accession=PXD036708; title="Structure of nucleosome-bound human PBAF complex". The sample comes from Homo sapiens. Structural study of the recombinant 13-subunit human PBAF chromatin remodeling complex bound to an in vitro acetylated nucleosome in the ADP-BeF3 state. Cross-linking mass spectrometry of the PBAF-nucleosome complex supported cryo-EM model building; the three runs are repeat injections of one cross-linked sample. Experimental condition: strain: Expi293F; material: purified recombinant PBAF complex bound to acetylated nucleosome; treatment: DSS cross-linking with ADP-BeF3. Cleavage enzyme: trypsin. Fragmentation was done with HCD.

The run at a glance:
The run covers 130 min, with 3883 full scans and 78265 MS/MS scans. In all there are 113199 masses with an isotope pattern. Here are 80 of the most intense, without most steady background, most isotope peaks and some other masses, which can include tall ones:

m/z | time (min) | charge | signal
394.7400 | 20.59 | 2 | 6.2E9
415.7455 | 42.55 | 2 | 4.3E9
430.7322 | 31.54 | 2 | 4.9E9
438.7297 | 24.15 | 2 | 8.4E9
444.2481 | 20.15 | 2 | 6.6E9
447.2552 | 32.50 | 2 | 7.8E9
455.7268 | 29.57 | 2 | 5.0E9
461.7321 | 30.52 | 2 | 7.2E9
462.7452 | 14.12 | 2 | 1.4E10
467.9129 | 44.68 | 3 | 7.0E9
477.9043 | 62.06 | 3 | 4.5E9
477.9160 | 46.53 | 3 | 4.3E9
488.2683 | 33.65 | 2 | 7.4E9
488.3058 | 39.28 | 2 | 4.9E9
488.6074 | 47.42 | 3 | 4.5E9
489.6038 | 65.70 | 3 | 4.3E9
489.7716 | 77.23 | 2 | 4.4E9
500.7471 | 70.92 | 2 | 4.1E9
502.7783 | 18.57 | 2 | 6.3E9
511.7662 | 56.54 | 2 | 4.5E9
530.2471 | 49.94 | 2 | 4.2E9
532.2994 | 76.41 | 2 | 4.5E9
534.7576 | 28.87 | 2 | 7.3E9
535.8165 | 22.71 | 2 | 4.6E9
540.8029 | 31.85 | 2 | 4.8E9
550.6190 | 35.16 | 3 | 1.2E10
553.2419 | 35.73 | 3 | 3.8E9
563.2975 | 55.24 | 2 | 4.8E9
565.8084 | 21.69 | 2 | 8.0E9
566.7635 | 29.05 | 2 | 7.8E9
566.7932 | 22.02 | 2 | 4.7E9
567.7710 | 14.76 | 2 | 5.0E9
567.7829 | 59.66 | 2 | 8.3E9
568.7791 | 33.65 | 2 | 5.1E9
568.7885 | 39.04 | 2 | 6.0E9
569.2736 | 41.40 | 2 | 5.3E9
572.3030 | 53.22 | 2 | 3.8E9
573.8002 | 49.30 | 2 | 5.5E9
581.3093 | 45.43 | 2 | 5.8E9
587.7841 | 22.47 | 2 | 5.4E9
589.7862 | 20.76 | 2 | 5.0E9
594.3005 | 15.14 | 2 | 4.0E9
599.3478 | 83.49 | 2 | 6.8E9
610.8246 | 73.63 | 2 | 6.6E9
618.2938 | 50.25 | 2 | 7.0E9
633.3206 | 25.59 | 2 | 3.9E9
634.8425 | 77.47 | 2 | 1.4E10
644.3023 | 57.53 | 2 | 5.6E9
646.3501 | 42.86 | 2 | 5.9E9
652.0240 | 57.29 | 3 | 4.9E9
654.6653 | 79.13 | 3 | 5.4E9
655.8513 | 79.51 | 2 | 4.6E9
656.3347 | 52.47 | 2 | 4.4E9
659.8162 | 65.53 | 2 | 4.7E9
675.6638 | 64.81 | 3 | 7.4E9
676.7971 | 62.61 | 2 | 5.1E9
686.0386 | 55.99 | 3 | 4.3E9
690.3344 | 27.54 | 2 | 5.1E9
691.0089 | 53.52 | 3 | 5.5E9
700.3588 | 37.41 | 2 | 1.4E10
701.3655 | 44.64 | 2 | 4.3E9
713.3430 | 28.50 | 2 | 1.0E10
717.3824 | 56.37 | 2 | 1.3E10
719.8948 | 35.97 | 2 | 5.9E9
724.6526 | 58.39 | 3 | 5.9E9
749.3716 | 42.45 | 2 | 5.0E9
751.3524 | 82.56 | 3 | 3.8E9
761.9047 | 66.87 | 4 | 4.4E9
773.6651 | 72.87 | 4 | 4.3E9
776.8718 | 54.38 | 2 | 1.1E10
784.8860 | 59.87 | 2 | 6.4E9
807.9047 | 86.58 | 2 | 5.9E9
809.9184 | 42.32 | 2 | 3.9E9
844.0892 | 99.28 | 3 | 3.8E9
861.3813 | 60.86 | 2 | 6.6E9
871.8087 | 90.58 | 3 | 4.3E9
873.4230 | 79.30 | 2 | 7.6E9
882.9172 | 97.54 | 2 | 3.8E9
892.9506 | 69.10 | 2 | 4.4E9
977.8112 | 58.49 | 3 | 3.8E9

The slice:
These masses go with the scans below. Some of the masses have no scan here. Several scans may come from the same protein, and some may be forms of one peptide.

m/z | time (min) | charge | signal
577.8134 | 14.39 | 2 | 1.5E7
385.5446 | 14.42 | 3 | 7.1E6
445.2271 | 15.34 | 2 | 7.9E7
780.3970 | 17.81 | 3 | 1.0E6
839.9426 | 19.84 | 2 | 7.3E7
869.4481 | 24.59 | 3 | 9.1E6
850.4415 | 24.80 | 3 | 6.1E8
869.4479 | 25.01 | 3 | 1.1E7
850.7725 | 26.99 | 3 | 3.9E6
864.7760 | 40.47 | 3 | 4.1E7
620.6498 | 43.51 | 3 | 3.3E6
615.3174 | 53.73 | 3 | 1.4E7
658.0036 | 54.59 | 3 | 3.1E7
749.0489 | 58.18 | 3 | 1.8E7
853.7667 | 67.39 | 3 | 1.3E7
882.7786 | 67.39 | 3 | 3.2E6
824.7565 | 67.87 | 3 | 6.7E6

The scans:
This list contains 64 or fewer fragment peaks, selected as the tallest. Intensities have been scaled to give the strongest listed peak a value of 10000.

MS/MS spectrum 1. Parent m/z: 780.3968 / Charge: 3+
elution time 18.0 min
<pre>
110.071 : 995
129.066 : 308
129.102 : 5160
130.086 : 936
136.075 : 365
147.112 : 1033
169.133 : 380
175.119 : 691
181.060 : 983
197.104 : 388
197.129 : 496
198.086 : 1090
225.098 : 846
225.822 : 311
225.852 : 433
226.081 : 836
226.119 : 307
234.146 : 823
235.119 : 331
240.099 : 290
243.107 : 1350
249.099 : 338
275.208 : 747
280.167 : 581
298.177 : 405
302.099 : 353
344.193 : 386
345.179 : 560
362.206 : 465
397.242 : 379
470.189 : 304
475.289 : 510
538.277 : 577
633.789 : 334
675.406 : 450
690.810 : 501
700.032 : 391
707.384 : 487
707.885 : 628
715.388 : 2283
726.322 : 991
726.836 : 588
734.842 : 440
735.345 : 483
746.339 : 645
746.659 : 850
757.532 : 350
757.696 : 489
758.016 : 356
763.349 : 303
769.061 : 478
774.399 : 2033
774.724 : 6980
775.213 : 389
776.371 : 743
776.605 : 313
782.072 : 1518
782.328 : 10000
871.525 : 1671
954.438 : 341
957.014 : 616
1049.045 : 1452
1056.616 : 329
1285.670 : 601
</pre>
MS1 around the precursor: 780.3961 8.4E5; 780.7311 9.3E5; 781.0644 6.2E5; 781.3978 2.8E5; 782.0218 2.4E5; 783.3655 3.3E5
Ranking:
* QNPSPHTHQQQNAPVTVIQSK (confidence 90%)
Protein: AT-rich interactive domain-containing protein 2 (ARID2, Q68CP9)
Explained peaks:
110.07: imm. H
129.10: y1-18
130.09: y1-17
147.11: y1
225.10: b2-18
226.08: b2-17
234.15: y2
243.11: b2
280.17: int(PVT-18)
298.18: int(PVT)
344.19: y3-18
345.18: y3-17
362.21: y3
475.29: y4
633.79: b11-17^2
675.41: y6
690.81: b12-17^2
726.32: b13-17^2
734.84: b13^2
735.35: b13^2+i
774.40: p-18^3
774.72: p-17^3
871.53: y8
957.01: y17^2
1049.05: y19^2
1056.62: y10

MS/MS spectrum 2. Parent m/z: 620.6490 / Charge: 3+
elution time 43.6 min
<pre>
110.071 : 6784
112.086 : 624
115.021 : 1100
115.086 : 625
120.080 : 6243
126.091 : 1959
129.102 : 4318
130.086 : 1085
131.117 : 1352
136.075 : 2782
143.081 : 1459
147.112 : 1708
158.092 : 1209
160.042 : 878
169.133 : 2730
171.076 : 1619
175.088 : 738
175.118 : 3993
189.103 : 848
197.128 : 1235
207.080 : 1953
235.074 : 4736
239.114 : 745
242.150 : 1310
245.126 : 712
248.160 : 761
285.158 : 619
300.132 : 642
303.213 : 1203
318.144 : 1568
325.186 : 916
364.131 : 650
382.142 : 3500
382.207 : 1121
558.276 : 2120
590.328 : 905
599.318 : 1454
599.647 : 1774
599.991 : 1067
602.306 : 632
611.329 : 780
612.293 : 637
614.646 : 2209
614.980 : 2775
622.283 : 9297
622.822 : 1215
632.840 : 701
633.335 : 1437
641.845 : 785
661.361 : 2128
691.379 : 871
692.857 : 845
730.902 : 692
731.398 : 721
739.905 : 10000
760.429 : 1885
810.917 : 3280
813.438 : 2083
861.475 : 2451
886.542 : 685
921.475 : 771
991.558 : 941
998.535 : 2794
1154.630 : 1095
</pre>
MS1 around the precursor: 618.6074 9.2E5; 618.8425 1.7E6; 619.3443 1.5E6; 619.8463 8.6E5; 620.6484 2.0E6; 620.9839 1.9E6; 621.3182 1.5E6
Ranking:
* M(+15.99)SFPVQGVHTVAQTVSR (confidence 99%)
Protein: AT-rich interactive domain-containing protein 2 (ARID2, Q68CP9)
Explained peaks:
110.07: imm. H
112.09: imm. R-17
120.08: imm. F
158.09: y1-17
169.13: int(PV-28)
171.08: b2-64
175.12: y1
197.13: int(PV)
207.08: a2
235.07: b2
239.11: int(HT)
245.13: y2-17
318.14: b3-64
325.19: int(PVQ)
364.13: b3-18
382.14: b3
382.21: int(PVQG)
590.33: y5
599.32: p-64^3
599.65: p-64^3+i
614.65: p-18^3
614.98: p-17^3
632.84: y12-18^2
633.34: y12-17^2
641.85: y12^2
661.36: y6
691.38: y13^2
730.90: y14-18^2
731.40: y14-17^2
739.91: y14^2
760.43: y7
813.44: y15^2
861.48: y8
998.54: y9
1154.63: y11

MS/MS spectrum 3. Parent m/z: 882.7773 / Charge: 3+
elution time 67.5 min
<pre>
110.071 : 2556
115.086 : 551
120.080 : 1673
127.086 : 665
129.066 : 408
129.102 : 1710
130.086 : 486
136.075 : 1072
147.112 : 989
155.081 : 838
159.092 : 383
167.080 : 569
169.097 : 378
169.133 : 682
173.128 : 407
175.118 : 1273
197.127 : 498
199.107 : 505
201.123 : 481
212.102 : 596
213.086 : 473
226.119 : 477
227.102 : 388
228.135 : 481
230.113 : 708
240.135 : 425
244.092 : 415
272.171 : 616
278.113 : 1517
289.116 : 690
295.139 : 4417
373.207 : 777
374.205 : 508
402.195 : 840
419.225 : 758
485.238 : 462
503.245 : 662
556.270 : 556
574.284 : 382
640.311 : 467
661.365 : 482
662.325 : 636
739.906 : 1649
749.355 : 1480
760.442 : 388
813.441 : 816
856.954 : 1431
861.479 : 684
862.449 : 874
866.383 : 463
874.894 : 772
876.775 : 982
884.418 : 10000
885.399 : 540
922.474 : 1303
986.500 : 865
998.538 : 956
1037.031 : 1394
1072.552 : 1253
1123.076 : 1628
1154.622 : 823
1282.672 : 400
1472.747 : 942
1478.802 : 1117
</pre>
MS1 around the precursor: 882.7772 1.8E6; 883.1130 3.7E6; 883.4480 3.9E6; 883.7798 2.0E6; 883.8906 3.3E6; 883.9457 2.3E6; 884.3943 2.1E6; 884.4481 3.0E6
Compared with scan 2, this peptide measures about 786.38 Da heavier. The peaks in common include scan 2's y1, y6, y7, y8, y9, y11, y14^2 and y15^2.
Ranking:
* SSNLTATQMSFPVQGVHTVAQTVSR (confidence 99%)
Protein: AT-rich interactive domain-containing protein 2 (ARID2, Q68CP9)
Explained peaks:
110.07: imm. H
120.08: imm. F
169.13: int(PV-28)
173.13: int(TV-28)
175.12: y1
197.13: int(PV)
201.12: int(TV)
212.10: int(TQ-18)
228.14: int(NL)
230.11: int(TQ)
289.12: b3
374.21: a4
402.20: b4
485.24: b5-18
503.25: b5
556.27: b6-18
574.28: b6
661.37: y6
739.91: y14^2
760.44: y7
813.44: y15^2
856.95: y16^2
861.48: y8
876.78: p-18^3
884.42: b17-18^2
922.47: y17^2
986.50: y18^2
998.54: y9
1037.03: y19^2
1072.55: y20^2
1123.08: y21^2
1154.62: y11
1282.67: y12
1478.80: y14

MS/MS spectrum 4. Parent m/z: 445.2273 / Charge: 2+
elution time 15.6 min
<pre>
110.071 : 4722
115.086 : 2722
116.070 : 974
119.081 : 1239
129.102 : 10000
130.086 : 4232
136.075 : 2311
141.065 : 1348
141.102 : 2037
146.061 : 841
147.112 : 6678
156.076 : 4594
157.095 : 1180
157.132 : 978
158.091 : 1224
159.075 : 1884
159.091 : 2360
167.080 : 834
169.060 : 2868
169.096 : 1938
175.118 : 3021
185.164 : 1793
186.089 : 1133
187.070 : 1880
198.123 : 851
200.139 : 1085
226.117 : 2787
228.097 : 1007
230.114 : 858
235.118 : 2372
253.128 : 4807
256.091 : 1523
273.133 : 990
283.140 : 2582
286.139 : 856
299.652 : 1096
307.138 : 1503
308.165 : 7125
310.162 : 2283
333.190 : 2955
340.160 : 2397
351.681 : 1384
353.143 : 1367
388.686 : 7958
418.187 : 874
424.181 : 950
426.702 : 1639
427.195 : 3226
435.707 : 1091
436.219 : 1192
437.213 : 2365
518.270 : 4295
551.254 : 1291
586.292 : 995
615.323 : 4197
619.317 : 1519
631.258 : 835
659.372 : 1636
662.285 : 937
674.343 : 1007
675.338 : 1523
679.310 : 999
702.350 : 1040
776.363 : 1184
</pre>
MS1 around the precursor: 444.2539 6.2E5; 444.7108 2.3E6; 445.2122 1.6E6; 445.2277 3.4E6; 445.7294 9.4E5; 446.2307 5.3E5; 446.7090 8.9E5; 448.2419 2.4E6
Ranking:
* IPQNPSPH (confidence 99%)
Protein: AT-rich interactive domain-containing protein 2 (ARID2, Q68CP9)
Explained peaks:
110.07: imm. H
156.08: y1
235.12: y2-18
253.13: y2
340.16: y3
388.69: y7^2
436.22: p-18^2
437.21: y4
551.25: y5
619.32: b6-18
662.29: y6-17
679.31: y6
776.36: y7

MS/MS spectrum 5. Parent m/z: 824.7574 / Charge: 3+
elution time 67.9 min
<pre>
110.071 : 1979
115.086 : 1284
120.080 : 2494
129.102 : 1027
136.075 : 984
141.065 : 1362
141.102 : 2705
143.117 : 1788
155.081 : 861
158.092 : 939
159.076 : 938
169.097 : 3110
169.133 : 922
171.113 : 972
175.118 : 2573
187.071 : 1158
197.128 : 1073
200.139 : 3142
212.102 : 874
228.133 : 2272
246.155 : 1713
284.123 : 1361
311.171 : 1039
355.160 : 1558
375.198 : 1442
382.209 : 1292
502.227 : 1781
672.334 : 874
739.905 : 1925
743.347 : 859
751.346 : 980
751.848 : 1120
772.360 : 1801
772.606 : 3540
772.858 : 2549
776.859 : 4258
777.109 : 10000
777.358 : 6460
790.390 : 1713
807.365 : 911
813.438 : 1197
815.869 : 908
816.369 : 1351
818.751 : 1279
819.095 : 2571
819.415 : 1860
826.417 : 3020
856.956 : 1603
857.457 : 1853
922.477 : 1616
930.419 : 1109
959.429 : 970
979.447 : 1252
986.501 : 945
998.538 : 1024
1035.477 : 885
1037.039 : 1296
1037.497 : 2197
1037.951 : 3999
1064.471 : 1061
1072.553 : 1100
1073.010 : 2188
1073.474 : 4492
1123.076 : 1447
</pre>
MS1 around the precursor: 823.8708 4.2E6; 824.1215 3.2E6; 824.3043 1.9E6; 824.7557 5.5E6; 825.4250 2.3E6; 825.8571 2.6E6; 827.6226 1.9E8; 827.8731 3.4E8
Against scan 3, this peptide measures about 174.06 Da lighter. The peaks in common include scan 3's y14^2, y15^2, y16^2, y17^2, y18^2, y19^2, y20^2 and y21^2. Moved by the same mass: that scan's b4 to 228.13 (b2 here).
Ranking:
* NLTATQMSFPVQGVHTVAQTVSR (confidence 90%)
Protein: AT-rich interactive domain-containing protein 2 (ARID2, Q68CP9)
Explained peaks:
110.07: imm. H
120.08: imm. F
158.09: y1-17
175.12: y1
200.14: a2
228.13: b2
311.17: b3-18
382.21: b4-18
739.91: y14^2
743.35: b7-17
813.44: y15^2
818.75: p-18^3
819.10: p-17^3
856.96: y16^2
857.46: y16^2+i
922.48: y17^2
986.50: y18^2
998.54: y9
1037.04: y19^2
1072.55: y20^2
1123.08: y21^2

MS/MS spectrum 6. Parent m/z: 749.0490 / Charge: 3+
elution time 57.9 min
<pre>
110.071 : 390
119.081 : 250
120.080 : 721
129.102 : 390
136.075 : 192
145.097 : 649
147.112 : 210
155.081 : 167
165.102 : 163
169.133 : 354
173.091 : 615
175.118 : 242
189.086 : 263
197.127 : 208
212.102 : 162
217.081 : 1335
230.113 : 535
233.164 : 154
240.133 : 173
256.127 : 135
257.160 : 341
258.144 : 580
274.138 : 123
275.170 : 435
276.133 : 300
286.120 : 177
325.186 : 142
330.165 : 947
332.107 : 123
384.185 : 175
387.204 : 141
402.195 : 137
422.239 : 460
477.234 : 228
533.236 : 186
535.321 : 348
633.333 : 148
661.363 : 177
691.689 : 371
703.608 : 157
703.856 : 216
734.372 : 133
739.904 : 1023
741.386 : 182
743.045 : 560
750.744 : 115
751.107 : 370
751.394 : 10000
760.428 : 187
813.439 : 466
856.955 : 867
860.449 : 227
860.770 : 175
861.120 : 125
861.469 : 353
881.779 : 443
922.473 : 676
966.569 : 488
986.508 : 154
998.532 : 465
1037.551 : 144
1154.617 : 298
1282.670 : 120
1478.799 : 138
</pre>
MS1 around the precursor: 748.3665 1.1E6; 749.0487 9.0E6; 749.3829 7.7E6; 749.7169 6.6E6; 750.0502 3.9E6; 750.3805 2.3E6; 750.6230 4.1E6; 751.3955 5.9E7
Relative to scan 5, the neutral mass is about 227.13 Da lighter. The peaks in common include scan 5's y1, y9, y14^2, y15^2, y16^2, y17^2 and y18^2.
Ranking:
* TATQMSFPVQGVHTVAQTVSR (confidence 99%)
Protein: AT-rich interactive domain-containing protein 2 (ARID2, Q68CP9)
Explained peaks:
110.07: imm. H
120.08: imm. F
145.10: a2
155.08: b2-18
173.09: b2
175.12: y1
256.13: b3-18
274.14: b3
325.19: int(PVQ)
384.19: b4-18
402.20: b4
422.24: y8-18^2
533.24: b5
633.33: y12-17^2
661.36: y6
691.69: y19^3
739.90: y14^2
743.05: p-18^3
760.43: y7
813.44: y15^2
856.96: y16^2
861.47: y8
922.47: y17^2
986.51: y18^2
998.53: y9
1154.62: y11
1282.67: y12
1478.80: y14

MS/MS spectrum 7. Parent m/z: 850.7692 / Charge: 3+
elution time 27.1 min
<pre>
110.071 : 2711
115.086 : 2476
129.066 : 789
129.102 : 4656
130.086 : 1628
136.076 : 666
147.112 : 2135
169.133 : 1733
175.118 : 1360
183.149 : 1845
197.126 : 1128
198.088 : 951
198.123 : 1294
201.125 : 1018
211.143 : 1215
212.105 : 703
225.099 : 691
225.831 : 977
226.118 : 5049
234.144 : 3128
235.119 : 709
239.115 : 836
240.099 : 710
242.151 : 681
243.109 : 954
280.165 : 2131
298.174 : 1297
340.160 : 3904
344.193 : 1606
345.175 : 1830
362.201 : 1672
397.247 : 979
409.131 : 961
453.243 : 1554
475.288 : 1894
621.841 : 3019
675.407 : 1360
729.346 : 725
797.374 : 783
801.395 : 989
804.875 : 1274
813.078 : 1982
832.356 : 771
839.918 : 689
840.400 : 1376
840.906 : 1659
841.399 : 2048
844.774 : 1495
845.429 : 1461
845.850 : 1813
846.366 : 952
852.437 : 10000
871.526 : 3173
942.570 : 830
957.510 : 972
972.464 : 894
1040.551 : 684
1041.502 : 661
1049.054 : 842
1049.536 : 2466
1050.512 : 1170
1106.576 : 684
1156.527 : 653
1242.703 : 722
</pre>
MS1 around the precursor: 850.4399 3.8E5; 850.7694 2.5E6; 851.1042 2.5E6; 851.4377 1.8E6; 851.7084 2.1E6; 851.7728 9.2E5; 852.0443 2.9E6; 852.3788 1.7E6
Relative to scan 1, the neutral mass is about 211.12 Da heavier. Shared peaks include that scan's y1, y2, y3, y4, y6 and y8. Moved by the same mass, divided by the ion's charge: scan 1's b13^2 to 840.40 (b15^2 here).
Ranking:
* IPQNPSPHTHQQQN(+0.98)APVTVIQSK (confidence 60%)
* IPQNPSPHTHQQ(+0.98)QNAPVTVIQSK (confidence 10%)
* IPQNPSPHTHQ(+0.98)QQNAPVTVIQSK (confidence 10%)
* IPQNPSPHTHQQQ(+0.98)NAPVTVIQSK (confidence 10%)
The doubt is over which residue is modified.
Protein: AT-rich interactive domain-containing protein 2 (ARID2, Q68CP9)
Explained peaks, taking the likeliest candidate:
110.07: imm. H
129.10: y1-18
130.09: y1-17
147.11: y1
183.15: a2
211.14: b2
234.14: y2
280.17: int(PVT-18)
298.17: int(PVT)
340.16: int(PQN)
344.19: y3-18
345.18: y3-17
362.20: y3
397.25: int(PVTV)
453.24: b4
475.29: y4
675.41: y6
729.35: int(PHTHQQ)
804.88: b14^2
813.08: y22^3
840.40: b15^2
840.91: b15^2+i
844.77: p-18^3
871.53: y8
942.57: y9
957.51: y17^2
1040.55: y10-17
1049.54: y19^2
1106.58: y20^2

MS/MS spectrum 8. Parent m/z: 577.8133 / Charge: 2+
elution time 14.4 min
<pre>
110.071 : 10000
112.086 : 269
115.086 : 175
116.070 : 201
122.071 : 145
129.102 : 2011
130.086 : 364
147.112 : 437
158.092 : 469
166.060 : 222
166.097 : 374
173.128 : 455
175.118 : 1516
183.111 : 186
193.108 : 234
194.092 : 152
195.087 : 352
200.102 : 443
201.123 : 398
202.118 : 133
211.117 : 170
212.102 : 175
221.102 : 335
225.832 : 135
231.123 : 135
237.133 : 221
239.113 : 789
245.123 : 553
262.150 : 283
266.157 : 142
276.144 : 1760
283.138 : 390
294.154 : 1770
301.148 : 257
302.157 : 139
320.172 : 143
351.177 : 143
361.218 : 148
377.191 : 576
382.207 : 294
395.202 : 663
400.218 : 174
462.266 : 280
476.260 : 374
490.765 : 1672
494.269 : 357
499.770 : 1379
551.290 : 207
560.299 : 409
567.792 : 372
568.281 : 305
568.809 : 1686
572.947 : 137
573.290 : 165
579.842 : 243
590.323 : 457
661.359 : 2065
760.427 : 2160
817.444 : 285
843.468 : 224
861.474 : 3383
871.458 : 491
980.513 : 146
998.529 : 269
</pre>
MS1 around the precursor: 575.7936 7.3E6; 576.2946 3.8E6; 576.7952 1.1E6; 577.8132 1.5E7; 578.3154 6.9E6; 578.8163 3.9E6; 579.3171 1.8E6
Compared with scan 6, the neutral mass is about 1090.51 Da lighter. The peaks in common include scan 6's y1, y6, y7, y8 and y9.
Ranking:
* GVHTVAQTVSR (confidence 99%)
Protein: AT-rich interactive domain-containing protein 2 (ARID2, Q68CP9)
Explained peaks:
110.07: imm. H
112.09: imm. R-17
129.10: a2
158.09: y1-17
173.13: int(TV-28)
175.12: y1
183.11: int(TV-18)
200.10: int(AQ)
201.12: int(TV)
211.12: int(HT-28)
221.10: int(HT-18)
237.13: int(VH)
239.11: int(HT)
245.12: y2-17
262.15: y2
266.16: a3
276.14: b3-18
283.14: int(AQT-18)
294.15: b3
301.15: int(AQT)
361.22: y3
377.19: b4-18
395.20: b4
400.22: int(TVAQ)
462.27: y4
476.26: b5-18
494.27: b5
499.77: y9^2
568.81: p-18^2
590.32: y5
661.36: y6
760.43: y7
843.47: y8-18
861.47: y8
980.51: b10
998.53: y9

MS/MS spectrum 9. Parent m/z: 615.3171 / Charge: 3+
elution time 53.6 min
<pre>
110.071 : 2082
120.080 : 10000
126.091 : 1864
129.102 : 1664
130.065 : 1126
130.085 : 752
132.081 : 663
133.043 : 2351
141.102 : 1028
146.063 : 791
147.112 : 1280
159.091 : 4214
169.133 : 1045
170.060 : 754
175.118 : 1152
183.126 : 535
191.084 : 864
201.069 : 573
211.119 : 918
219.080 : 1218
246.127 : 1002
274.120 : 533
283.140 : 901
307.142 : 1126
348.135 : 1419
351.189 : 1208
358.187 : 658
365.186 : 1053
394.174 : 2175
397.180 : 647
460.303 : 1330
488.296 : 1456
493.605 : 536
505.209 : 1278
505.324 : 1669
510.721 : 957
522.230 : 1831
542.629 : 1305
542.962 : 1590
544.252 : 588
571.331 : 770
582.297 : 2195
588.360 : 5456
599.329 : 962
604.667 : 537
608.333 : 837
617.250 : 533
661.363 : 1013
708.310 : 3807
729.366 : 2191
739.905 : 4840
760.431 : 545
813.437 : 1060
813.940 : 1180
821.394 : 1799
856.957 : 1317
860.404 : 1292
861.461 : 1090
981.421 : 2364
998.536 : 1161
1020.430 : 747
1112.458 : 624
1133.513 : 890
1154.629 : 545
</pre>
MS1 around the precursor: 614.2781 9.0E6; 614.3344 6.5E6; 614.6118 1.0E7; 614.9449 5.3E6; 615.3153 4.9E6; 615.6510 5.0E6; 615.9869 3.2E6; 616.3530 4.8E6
Compared with scan 2, the neutral mass is about 16.00 Da lighter. The peaks in common include scan 2's y1, y6, y7, y9, y11, y14^2 and y15^2. Shifted by that mass: that scan's b2 to 219.08.
Ranking:
* MSFPVQGVHTVAQTVSR (confidence 99%)
Protein: AT-rich interactive domain-containing protein 2 (ARID2, Q68CP9)
Explained peaks:
110.07: imm. H
120.08: imm. F
175.12: y1
191.08: a2
201.07: b2-18
219.08: b2
348.14: b3-18
493.61: y14^3
542.63: y15^3
542.96: y15^3+i
661.36: y6
739.91: y14^2
760.43: y7
813.44: y15^2
813.94: y15^2+i
856.96: y16^2
998.54: y9
1154.63: y11

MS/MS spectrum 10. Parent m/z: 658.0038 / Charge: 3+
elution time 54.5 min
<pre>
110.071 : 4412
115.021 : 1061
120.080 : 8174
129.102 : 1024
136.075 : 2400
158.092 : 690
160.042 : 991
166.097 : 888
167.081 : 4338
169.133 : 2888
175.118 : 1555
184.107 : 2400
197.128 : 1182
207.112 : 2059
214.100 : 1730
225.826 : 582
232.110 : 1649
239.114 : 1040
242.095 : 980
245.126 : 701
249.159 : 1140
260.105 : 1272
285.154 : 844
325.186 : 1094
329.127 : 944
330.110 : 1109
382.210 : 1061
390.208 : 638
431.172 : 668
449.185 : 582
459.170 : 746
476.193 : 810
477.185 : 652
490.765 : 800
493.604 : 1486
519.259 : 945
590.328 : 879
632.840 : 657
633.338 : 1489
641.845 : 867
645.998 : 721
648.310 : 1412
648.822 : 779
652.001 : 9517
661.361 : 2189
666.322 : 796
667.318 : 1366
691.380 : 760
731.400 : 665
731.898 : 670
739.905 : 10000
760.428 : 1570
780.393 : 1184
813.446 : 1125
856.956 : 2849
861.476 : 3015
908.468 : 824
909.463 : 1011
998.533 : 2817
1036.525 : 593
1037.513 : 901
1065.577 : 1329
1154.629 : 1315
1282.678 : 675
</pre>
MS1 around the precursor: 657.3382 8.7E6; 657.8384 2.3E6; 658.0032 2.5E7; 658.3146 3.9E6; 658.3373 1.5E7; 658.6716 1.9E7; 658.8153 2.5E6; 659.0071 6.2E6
Compared with scan 9, this peptide measures about 128.06 Da heavier. Shared peaks include that scan's y1, y6, y7, y9, y11, y14^2, y15^2 and y16^2.
Ranking:
* QMSFPVQGVHTVAQTVSR (confidence 99%)
Protein: AT-rich interactive domain-containing protein 2 (ARID2, Q68CP9)
Explained peaks:
110.07: imm. H
120.08: imm. F
158.09: y1-17
169.13: int(PV-28)
175.12: y1
197.13: int(PV)
232.11: a2
239.11: int(HT)
242.10: b2-18
245.13: y2-17
260.11: b2
285.15: int(VQG)
325.19: int(PVQ)
329.13: b3-18
330.11: b3-17
382.21: int(PVQG)
476.19: b4-18
490.77: y9-18^2
590.33: y5
632.84: y12-18^2
633.34: y12-17^2
641.85: y12^2
652.00: p-18^3
661.36: y6
691.38: y13^2
731.40: y14-17^2
731.90: y14-17^2+i
739.91: y14^2
760.43: y7
813.45: y15^2
856.96: y16^2
861.48: y8
998.53: y9
1154.63: y11
1282.68: y12

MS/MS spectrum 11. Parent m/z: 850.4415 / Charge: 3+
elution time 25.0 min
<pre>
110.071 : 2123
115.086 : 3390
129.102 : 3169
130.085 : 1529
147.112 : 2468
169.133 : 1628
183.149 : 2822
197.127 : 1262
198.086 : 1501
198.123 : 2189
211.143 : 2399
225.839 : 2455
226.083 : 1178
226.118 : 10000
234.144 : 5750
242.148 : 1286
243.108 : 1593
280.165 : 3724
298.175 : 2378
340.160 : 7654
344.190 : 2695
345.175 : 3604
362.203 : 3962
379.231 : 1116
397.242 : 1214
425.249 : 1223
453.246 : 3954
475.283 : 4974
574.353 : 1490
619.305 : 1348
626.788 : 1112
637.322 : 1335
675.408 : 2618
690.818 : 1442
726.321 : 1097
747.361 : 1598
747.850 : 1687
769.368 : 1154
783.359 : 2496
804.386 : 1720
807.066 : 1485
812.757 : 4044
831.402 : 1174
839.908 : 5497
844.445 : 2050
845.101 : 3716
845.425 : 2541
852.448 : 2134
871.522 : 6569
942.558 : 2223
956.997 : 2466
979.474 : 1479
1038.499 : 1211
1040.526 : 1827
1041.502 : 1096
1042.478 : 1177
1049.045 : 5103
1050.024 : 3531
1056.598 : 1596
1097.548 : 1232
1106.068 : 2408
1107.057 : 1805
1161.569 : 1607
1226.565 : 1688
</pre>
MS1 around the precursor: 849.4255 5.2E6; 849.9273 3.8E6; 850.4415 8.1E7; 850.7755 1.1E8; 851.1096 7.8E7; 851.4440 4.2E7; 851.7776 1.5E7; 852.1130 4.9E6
Relative to scan 1, the neutral mass is about 210.13 Da heavier. Recurring here: scan 1's y2, y3, y4, y6, y8, y10, y17^2 and y19^2. Moved by the same mass, divided by the ion's charge: scan 1's b2 to 453.25 (b4 here), b13^2 to 839.91 (b15^2 here).
Ranking:
* IPQNPSPHTHQQQNAPVTVIQSK (confidence 99%)
Protein: AT-rich interactive domain-containing protein 2 (ARID2, Q68CP9)
Explained peaks:
110.07: imm. H
129.10: y1-18
130.09: y1-17
147.11: y1
169.13: int(PV-28)
183.15: a2
197.13: int(PV)
198.12: int(PQ-28)
211.14: b2
226.12: int(PQ)
234.14: y2
242.15: int(IQ)
243.11: int(QN)
280.17: int(PVT-18)
298.18: int(PVT)
340.16: int(PQN)
344.19: y3-18
345.18: y3-17
362.20: y3
379.23: y7-17^2
397.24: int(PVTV)
425.25: a4
453.25: b4
475.28: y4
574.35: y5
619.31: b11^2
637.32: b6
675.41: y6
747.36: b13^2
804.39: b14^2
831.40: b15-17^2
839.91: b15^2
844.45: p-18^3
871.52: y8
942.56: y9
957.00: y17^2
979.47: b18-18^2
1040.53: y19-17^2
1049.05: y19^2
1056.60: y10
1097.55: y20-17^2
1106.07: y20^2
1161.57: y21-17^2

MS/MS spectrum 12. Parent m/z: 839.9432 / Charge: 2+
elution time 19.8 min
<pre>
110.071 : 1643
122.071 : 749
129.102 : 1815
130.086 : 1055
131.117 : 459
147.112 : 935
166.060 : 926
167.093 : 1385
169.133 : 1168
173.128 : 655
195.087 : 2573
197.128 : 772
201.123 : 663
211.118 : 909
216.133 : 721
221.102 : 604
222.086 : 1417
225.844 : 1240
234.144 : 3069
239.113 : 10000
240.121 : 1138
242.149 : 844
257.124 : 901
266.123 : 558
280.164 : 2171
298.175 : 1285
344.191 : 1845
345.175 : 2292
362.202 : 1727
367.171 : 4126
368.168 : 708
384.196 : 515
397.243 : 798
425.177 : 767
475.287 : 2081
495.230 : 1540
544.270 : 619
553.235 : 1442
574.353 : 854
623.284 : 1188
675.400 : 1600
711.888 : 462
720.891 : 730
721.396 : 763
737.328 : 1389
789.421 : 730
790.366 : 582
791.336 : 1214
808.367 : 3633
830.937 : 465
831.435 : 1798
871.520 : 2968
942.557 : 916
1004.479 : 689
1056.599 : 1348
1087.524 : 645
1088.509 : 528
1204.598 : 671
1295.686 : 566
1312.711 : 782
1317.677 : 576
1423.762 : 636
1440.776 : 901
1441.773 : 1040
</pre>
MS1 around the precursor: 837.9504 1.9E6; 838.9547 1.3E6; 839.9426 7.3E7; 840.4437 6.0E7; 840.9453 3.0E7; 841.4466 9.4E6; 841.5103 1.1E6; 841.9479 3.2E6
Compared with scan 1, this peptide measures about 660.30 Da lighter. Recurring here: that scan's y1, y2, y3, y4, y6, y8 and y10.
Ranking:
* THQQQNAPVTVIQSK (confidence 99%)
Protein: AT-rich interactive domain-containing protein 2 (ARID2, Q68CP9)
Explained peaks:
110.07: imm. H
129.10: y1-18
130.09: y1-17
147.11: y1
169.13: int(PV-28)
173.13: int(VT-28)
197.13: int(PV)
201.12: int(VT)
211.12: a2
216.13: y2-18
221.10: b2-18
234.14: y2
239.11: b2
242.15: int(IQ)
257.12: int(QQ)
266.12: int(HQ)
280.16: int(PVT-18)
298.18: int(PVT)
344.19: y3-18
345.18: y3-17
362.20: y3
367.17: b3
397.24: int(PVTV)
475.29: y4
495.23: b4
544.27: b10-18^2
574.35: y5
623.28: b5
675.40: y6
711.89: y13-18^2
720.89: y13^2
721.40: y13^2+i
737.33: b6
789.42: y14^2
791.34: b7-17
808.37: b7
830.94: p-18^2
831.44: p-17^2
871.52: y8
942.56: y9
1004.48: b9
1056.60: y10
1087.52: b10-18
1088.51: b10-17
1204.60: b11
1295.69: y12-17
1312.71: y12
1317.68: b12
1440.78: y13
1441.77: y13+i

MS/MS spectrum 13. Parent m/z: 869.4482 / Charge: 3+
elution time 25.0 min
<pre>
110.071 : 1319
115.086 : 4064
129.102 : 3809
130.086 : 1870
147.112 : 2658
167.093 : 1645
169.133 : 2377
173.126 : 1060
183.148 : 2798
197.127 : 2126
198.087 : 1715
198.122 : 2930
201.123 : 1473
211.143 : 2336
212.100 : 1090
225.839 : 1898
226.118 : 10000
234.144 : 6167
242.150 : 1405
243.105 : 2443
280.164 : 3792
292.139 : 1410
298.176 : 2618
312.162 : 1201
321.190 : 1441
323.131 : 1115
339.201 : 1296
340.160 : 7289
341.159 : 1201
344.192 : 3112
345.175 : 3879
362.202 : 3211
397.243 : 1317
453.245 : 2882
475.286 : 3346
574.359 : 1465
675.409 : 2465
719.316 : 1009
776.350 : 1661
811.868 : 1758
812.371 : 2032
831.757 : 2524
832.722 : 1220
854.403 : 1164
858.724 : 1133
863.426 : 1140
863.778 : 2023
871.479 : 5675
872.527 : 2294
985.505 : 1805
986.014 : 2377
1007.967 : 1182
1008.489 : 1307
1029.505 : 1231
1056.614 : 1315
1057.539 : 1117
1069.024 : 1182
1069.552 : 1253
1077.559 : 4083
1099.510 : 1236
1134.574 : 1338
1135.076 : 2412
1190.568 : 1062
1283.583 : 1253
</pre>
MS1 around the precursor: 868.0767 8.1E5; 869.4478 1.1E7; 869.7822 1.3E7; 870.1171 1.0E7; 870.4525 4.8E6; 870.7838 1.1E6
Compared with scan 11, this peptide measures about 57.02 Da heavier. Recurring here: scan 11's b4, y1, y2, y3, y4, y5, y6 and y10. Shifted by that mass, divided by the ion's charge: that scan's y17^2 to 985.51, y19^2 to 1077.56, y20^2 to 1134.57.
Ranking:
* IPQNPSPH(+57.02)THQQQNAPVTVIQSK (confidence 55%)
* IPQNPSPHTH(+57.02)QQQNAPVTVIQSK (confidence 15%)
The doubt is over which residue is modified.
Protein: AT-rich interactive domain-containing protein 2 (ARID2, Q68CP9), if the peptide is right
Explained peaks, taking the likeliest candidate:
110.07: imm. H
129.10: y1-18
130.09: y1-17
147.11: y1
183.15: a2
211.14: b2
234.14: y2
280.16: int(PVT-18)
298.18: int(PVT)
321.19: b3-18
339.20: b3
340.16: int(PQN)
344.19: y3-18
345.18: y3-17
362.20: y3
397.24: int(PVTV)
453.25: b4
475.29: y4
574.36: y5
675.41: y6
831.76: y22^3
863.78: p-17^3
985.51: y17^2
986.01: y17^2+i
1008.49: b18-17^2
1029.51: b9
1056.61: y10
1057.54: b19-18^2
1077.56: y19^2
1134.57: y20^2
1135.08: y20^2+i

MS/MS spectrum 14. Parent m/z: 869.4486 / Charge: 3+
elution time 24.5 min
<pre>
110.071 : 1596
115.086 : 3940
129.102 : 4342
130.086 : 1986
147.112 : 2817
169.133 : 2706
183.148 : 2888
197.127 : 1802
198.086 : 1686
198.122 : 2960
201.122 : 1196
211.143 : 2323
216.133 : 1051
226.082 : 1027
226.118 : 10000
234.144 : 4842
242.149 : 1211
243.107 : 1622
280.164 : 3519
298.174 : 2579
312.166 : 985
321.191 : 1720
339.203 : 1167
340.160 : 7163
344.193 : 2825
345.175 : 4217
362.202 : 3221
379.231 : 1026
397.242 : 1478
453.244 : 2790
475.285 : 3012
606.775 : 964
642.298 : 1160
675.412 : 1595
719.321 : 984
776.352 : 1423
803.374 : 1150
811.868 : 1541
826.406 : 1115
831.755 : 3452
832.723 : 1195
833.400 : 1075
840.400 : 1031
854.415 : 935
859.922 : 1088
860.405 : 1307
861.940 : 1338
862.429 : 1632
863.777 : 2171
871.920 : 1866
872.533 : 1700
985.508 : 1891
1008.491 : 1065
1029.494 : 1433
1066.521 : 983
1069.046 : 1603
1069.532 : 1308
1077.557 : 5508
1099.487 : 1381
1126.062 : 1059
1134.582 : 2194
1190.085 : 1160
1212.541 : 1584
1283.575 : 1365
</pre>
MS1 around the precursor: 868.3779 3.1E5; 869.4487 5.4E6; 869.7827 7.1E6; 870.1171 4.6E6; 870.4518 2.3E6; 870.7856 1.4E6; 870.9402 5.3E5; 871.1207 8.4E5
Ranking:
* IPQNPSPH(+57.02)THQQQNAPVTVIQSK (confidence 20%)
* IPQNPSPHTH(+57.02)QQQNAPVTVIQSK (confidence 15%)
The doubt is over which residue is modified.
Protein: AT-rich interactive domain-containing protein 2 (ARID2, Q68CP9), if the peptide is right
Explained peaks, taking the likeliest candidate:
110.07: imm. H
129.10: y1-18
130.09: y1-17
147.11: y1
169.13: int(PV-28)
183.15: a2
197.13: int(PV)
198.12: int(PQ-28)
201.12: int(VT)
211.14: b2
216.13: y2-18
226.12: int(PQ)
234.14: y2
242.15: int(IQ)
243.11: int(QN)
280.16: int(PVT-18)
298.17: int(PVT)
321.19: b3-18
339.20: b3
340.16: int(PQN)
344.19: y3-18
345.18: y3-17
362.20: y3
379.23: y7-17^2
397.24: int(PVTV)
453.24: b4
475.29: y4
675.41: y6
831.76: y22^3
863.78: p-17^3
985.51: y17^2
1008.49: b18-17^2
1029.49: b9
1066.52: b19^2
1069.05: y19-17^2
1077.56: y19^2
1126.06: y20-17^2
1134.58: y20^2
1190.09: y21-17^2

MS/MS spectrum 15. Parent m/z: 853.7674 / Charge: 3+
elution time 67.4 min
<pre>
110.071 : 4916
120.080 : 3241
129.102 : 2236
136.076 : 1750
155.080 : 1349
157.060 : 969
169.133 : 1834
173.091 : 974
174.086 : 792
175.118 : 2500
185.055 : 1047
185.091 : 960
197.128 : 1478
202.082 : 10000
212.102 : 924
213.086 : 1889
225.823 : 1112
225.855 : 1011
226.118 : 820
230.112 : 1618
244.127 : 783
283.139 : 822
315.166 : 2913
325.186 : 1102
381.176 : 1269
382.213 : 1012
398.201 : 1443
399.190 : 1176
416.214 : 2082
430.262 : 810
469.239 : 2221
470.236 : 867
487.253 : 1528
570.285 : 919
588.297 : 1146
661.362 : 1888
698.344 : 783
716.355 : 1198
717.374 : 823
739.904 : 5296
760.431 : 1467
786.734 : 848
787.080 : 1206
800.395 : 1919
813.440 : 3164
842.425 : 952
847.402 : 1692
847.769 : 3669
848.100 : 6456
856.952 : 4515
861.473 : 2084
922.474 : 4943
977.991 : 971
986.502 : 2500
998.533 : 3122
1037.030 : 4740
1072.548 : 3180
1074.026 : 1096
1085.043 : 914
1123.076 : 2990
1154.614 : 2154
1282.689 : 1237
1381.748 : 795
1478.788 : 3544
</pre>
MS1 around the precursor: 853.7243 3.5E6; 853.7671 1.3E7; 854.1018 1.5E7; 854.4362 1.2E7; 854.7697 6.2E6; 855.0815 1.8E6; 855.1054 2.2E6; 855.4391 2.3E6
Relative to scan 3, the neutral mass is about 87.03 Da lighter. The two peak together, so the shorter may have broken off the longer in the ion source. Shared peaks include scan 3's y14^2, y15^2, y16^2, y17^2, y18^2, y19^2, y20^2 and y21^2. Shifted by that mass: that scan's b3 to 202.08 (b2 here), b4 to 315.17 (b3 here), b5 to 416.21 (b4 here), b6 to 487.25 (b5 here).
Ranking:
* SNLTATQMSFPVQGVHTVAQTVSR (confidence 99%)
Protein: AT-rich interactive domain-containing protein 2 (ARID2, Q68CP9)
Explained peaks:
110.07: imm. H
120.08: imm. F
155.08: int(TA-18)
169.13: int(PV-28)
173.09: int(TA)
174.09: a2
175.12: y1
185.06: b2-17
197.13: int(PV)
202.08: b2
212.10: int(TQ-18)
230.11: int(TQ)
315.17: b3
325.19: int(PVQ)
398.20: b4-18
399.19: b4-17
416.21: b4
469.24: b5-18
487.25: b5
570.29: b6-18
588.30: b6
661.36: y6
698.34: b7-18
716.36: b7
739.90: y14^2
760.43: y7
813.44: y15^2
847.40: b8
847.77: p-18^3
848.10: p-17^3
856.95: y16^2
861.47: y8
922.47: y17^2
977.99: y18-17^2
986.50: y18^2
998.53: y9
1037.03: y19^2
1072.55: y20^2
1123.08: y21^2
1154.61: y11
1282.69: y12
1381.75: y13
1478.79: y14

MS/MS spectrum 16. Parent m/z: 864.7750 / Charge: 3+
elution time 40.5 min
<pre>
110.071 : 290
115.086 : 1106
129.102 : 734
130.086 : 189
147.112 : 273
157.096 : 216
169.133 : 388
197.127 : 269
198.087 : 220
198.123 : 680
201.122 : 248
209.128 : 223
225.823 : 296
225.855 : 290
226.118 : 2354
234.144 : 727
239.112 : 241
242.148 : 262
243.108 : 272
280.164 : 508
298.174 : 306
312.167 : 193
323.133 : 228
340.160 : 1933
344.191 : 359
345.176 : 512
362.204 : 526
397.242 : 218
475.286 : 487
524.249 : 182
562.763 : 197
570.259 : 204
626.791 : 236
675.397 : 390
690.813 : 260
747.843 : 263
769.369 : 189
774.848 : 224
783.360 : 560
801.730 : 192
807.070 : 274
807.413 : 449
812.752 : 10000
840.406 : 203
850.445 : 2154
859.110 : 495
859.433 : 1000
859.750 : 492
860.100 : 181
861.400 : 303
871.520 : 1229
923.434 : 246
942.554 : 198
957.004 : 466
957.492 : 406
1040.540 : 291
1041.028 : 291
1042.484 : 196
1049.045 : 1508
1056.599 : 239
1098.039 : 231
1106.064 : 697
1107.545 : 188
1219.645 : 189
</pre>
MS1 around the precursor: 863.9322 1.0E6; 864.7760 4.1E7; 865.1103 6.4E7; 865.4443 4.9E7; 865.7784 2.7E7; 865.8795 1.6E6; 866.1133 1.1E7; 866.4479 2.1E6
Compared with scan 11, this peptide measures about 43.00 Da heavier. The peaks in common include that scan's y4, y6, y8, y9, y10, y17^2, y19^2 and y20^2. Moved by the same mass, divided by the ion's charge: that scan's b15^2 to 861.40.
Ranking:
* (+43.01)-IPQNPSPHTHQQQNAPVTVIQSK (confidence 85%)
Protein: AT-rich interactive domain-containing protein 2 (ARID2, Q68CP9)
Explained peaks:
110.07: imm. H
129.10: a1
130.09: y1-17
147.11: y1
157.10: b1
234.14: y2
280.16: int(PVT-18)
298.17: int(PVT)
340.16: int(PQN)
344.19: y3-18
345.18: y3-17
362.20: y3
397.24: int(PVTV)
475.29: y4
675.40: y6
812.75: y22^3
859.11: p-17^3
861.40: b15^2
871.52: y8
942.55: y9
957.00: y17^2
1040.54: y19-17^2
1049.05: y19^2
1056.60: y10
1106.06: y20^2
1107.55: b20-17^2

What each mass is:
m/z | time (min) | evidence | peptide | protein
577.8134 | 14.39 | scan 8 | GVHTVAQTVSR | ARID2
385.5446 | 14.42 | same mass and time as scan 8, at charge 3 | GVHTVAQTVSR | ARID2
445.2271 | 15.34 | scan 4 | IPQNPSPH | ARID2
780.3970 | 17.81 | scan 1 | QNPSPHTHQQQNAPVTVIQSK | ARID2
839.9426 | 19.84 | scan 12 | THQQQNAPVTVIQSK | ARID2
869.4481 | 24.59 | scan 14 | IPQNPSPH(+57.02)THQQQNAPVTVIQSK (only a guess) | ARID2, if the peptide is right
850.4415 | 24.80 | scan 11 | IPQNPSPHTHQQQNAPVTVIQSK | ARID2
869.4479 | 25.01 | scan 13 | IPQNPSPH(+57.02)THQQQNAPVTVIQSK (uncertain) | ARID2, if the peptide is right
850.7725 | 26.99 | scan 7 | IPQNPSPHTHQQQN(+0.98)APVTVIQSK (site uncertain) | ARID2
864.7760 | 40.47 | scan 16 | (+43.01)-IPQNPSPHTHQQQNAPVTVIQSK | ARID2
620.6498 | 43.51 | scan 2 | M(+15.99)SFPVQGVHTVAQTVSR | ARID2
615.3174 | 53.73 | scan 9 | MSFPVQGVHTVAQTVSR | ARID2
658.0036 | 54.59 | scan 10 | QMSFPVQGVHTVAQTVSR | ARID2
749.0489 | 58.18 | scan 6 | TATQMSFPVQGVHTVAQTVSR | ARID2
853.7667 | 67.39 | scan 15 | SNLTATQMSFPVQGVHTVAQTVSR | ARID2
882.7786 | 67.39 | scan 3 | SSNLTATQMSFPVQGVHTVAQTVSR | ARID2
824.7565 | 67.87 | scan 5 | NLTATQMSFPVQGVHTVAQTVSR | ARID2

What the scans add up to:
- Scans 1, 2, 3, 4, 5, 6, 7, 8, 9, 10, 11, 12, 15 and 16: 11 peptides of AT-rich interactive domain-containing protein 2 (ARID2, Q68CP9). These scans cover residues 659-706 of its 1835 residues. Scans 13 and 14 may belong here too.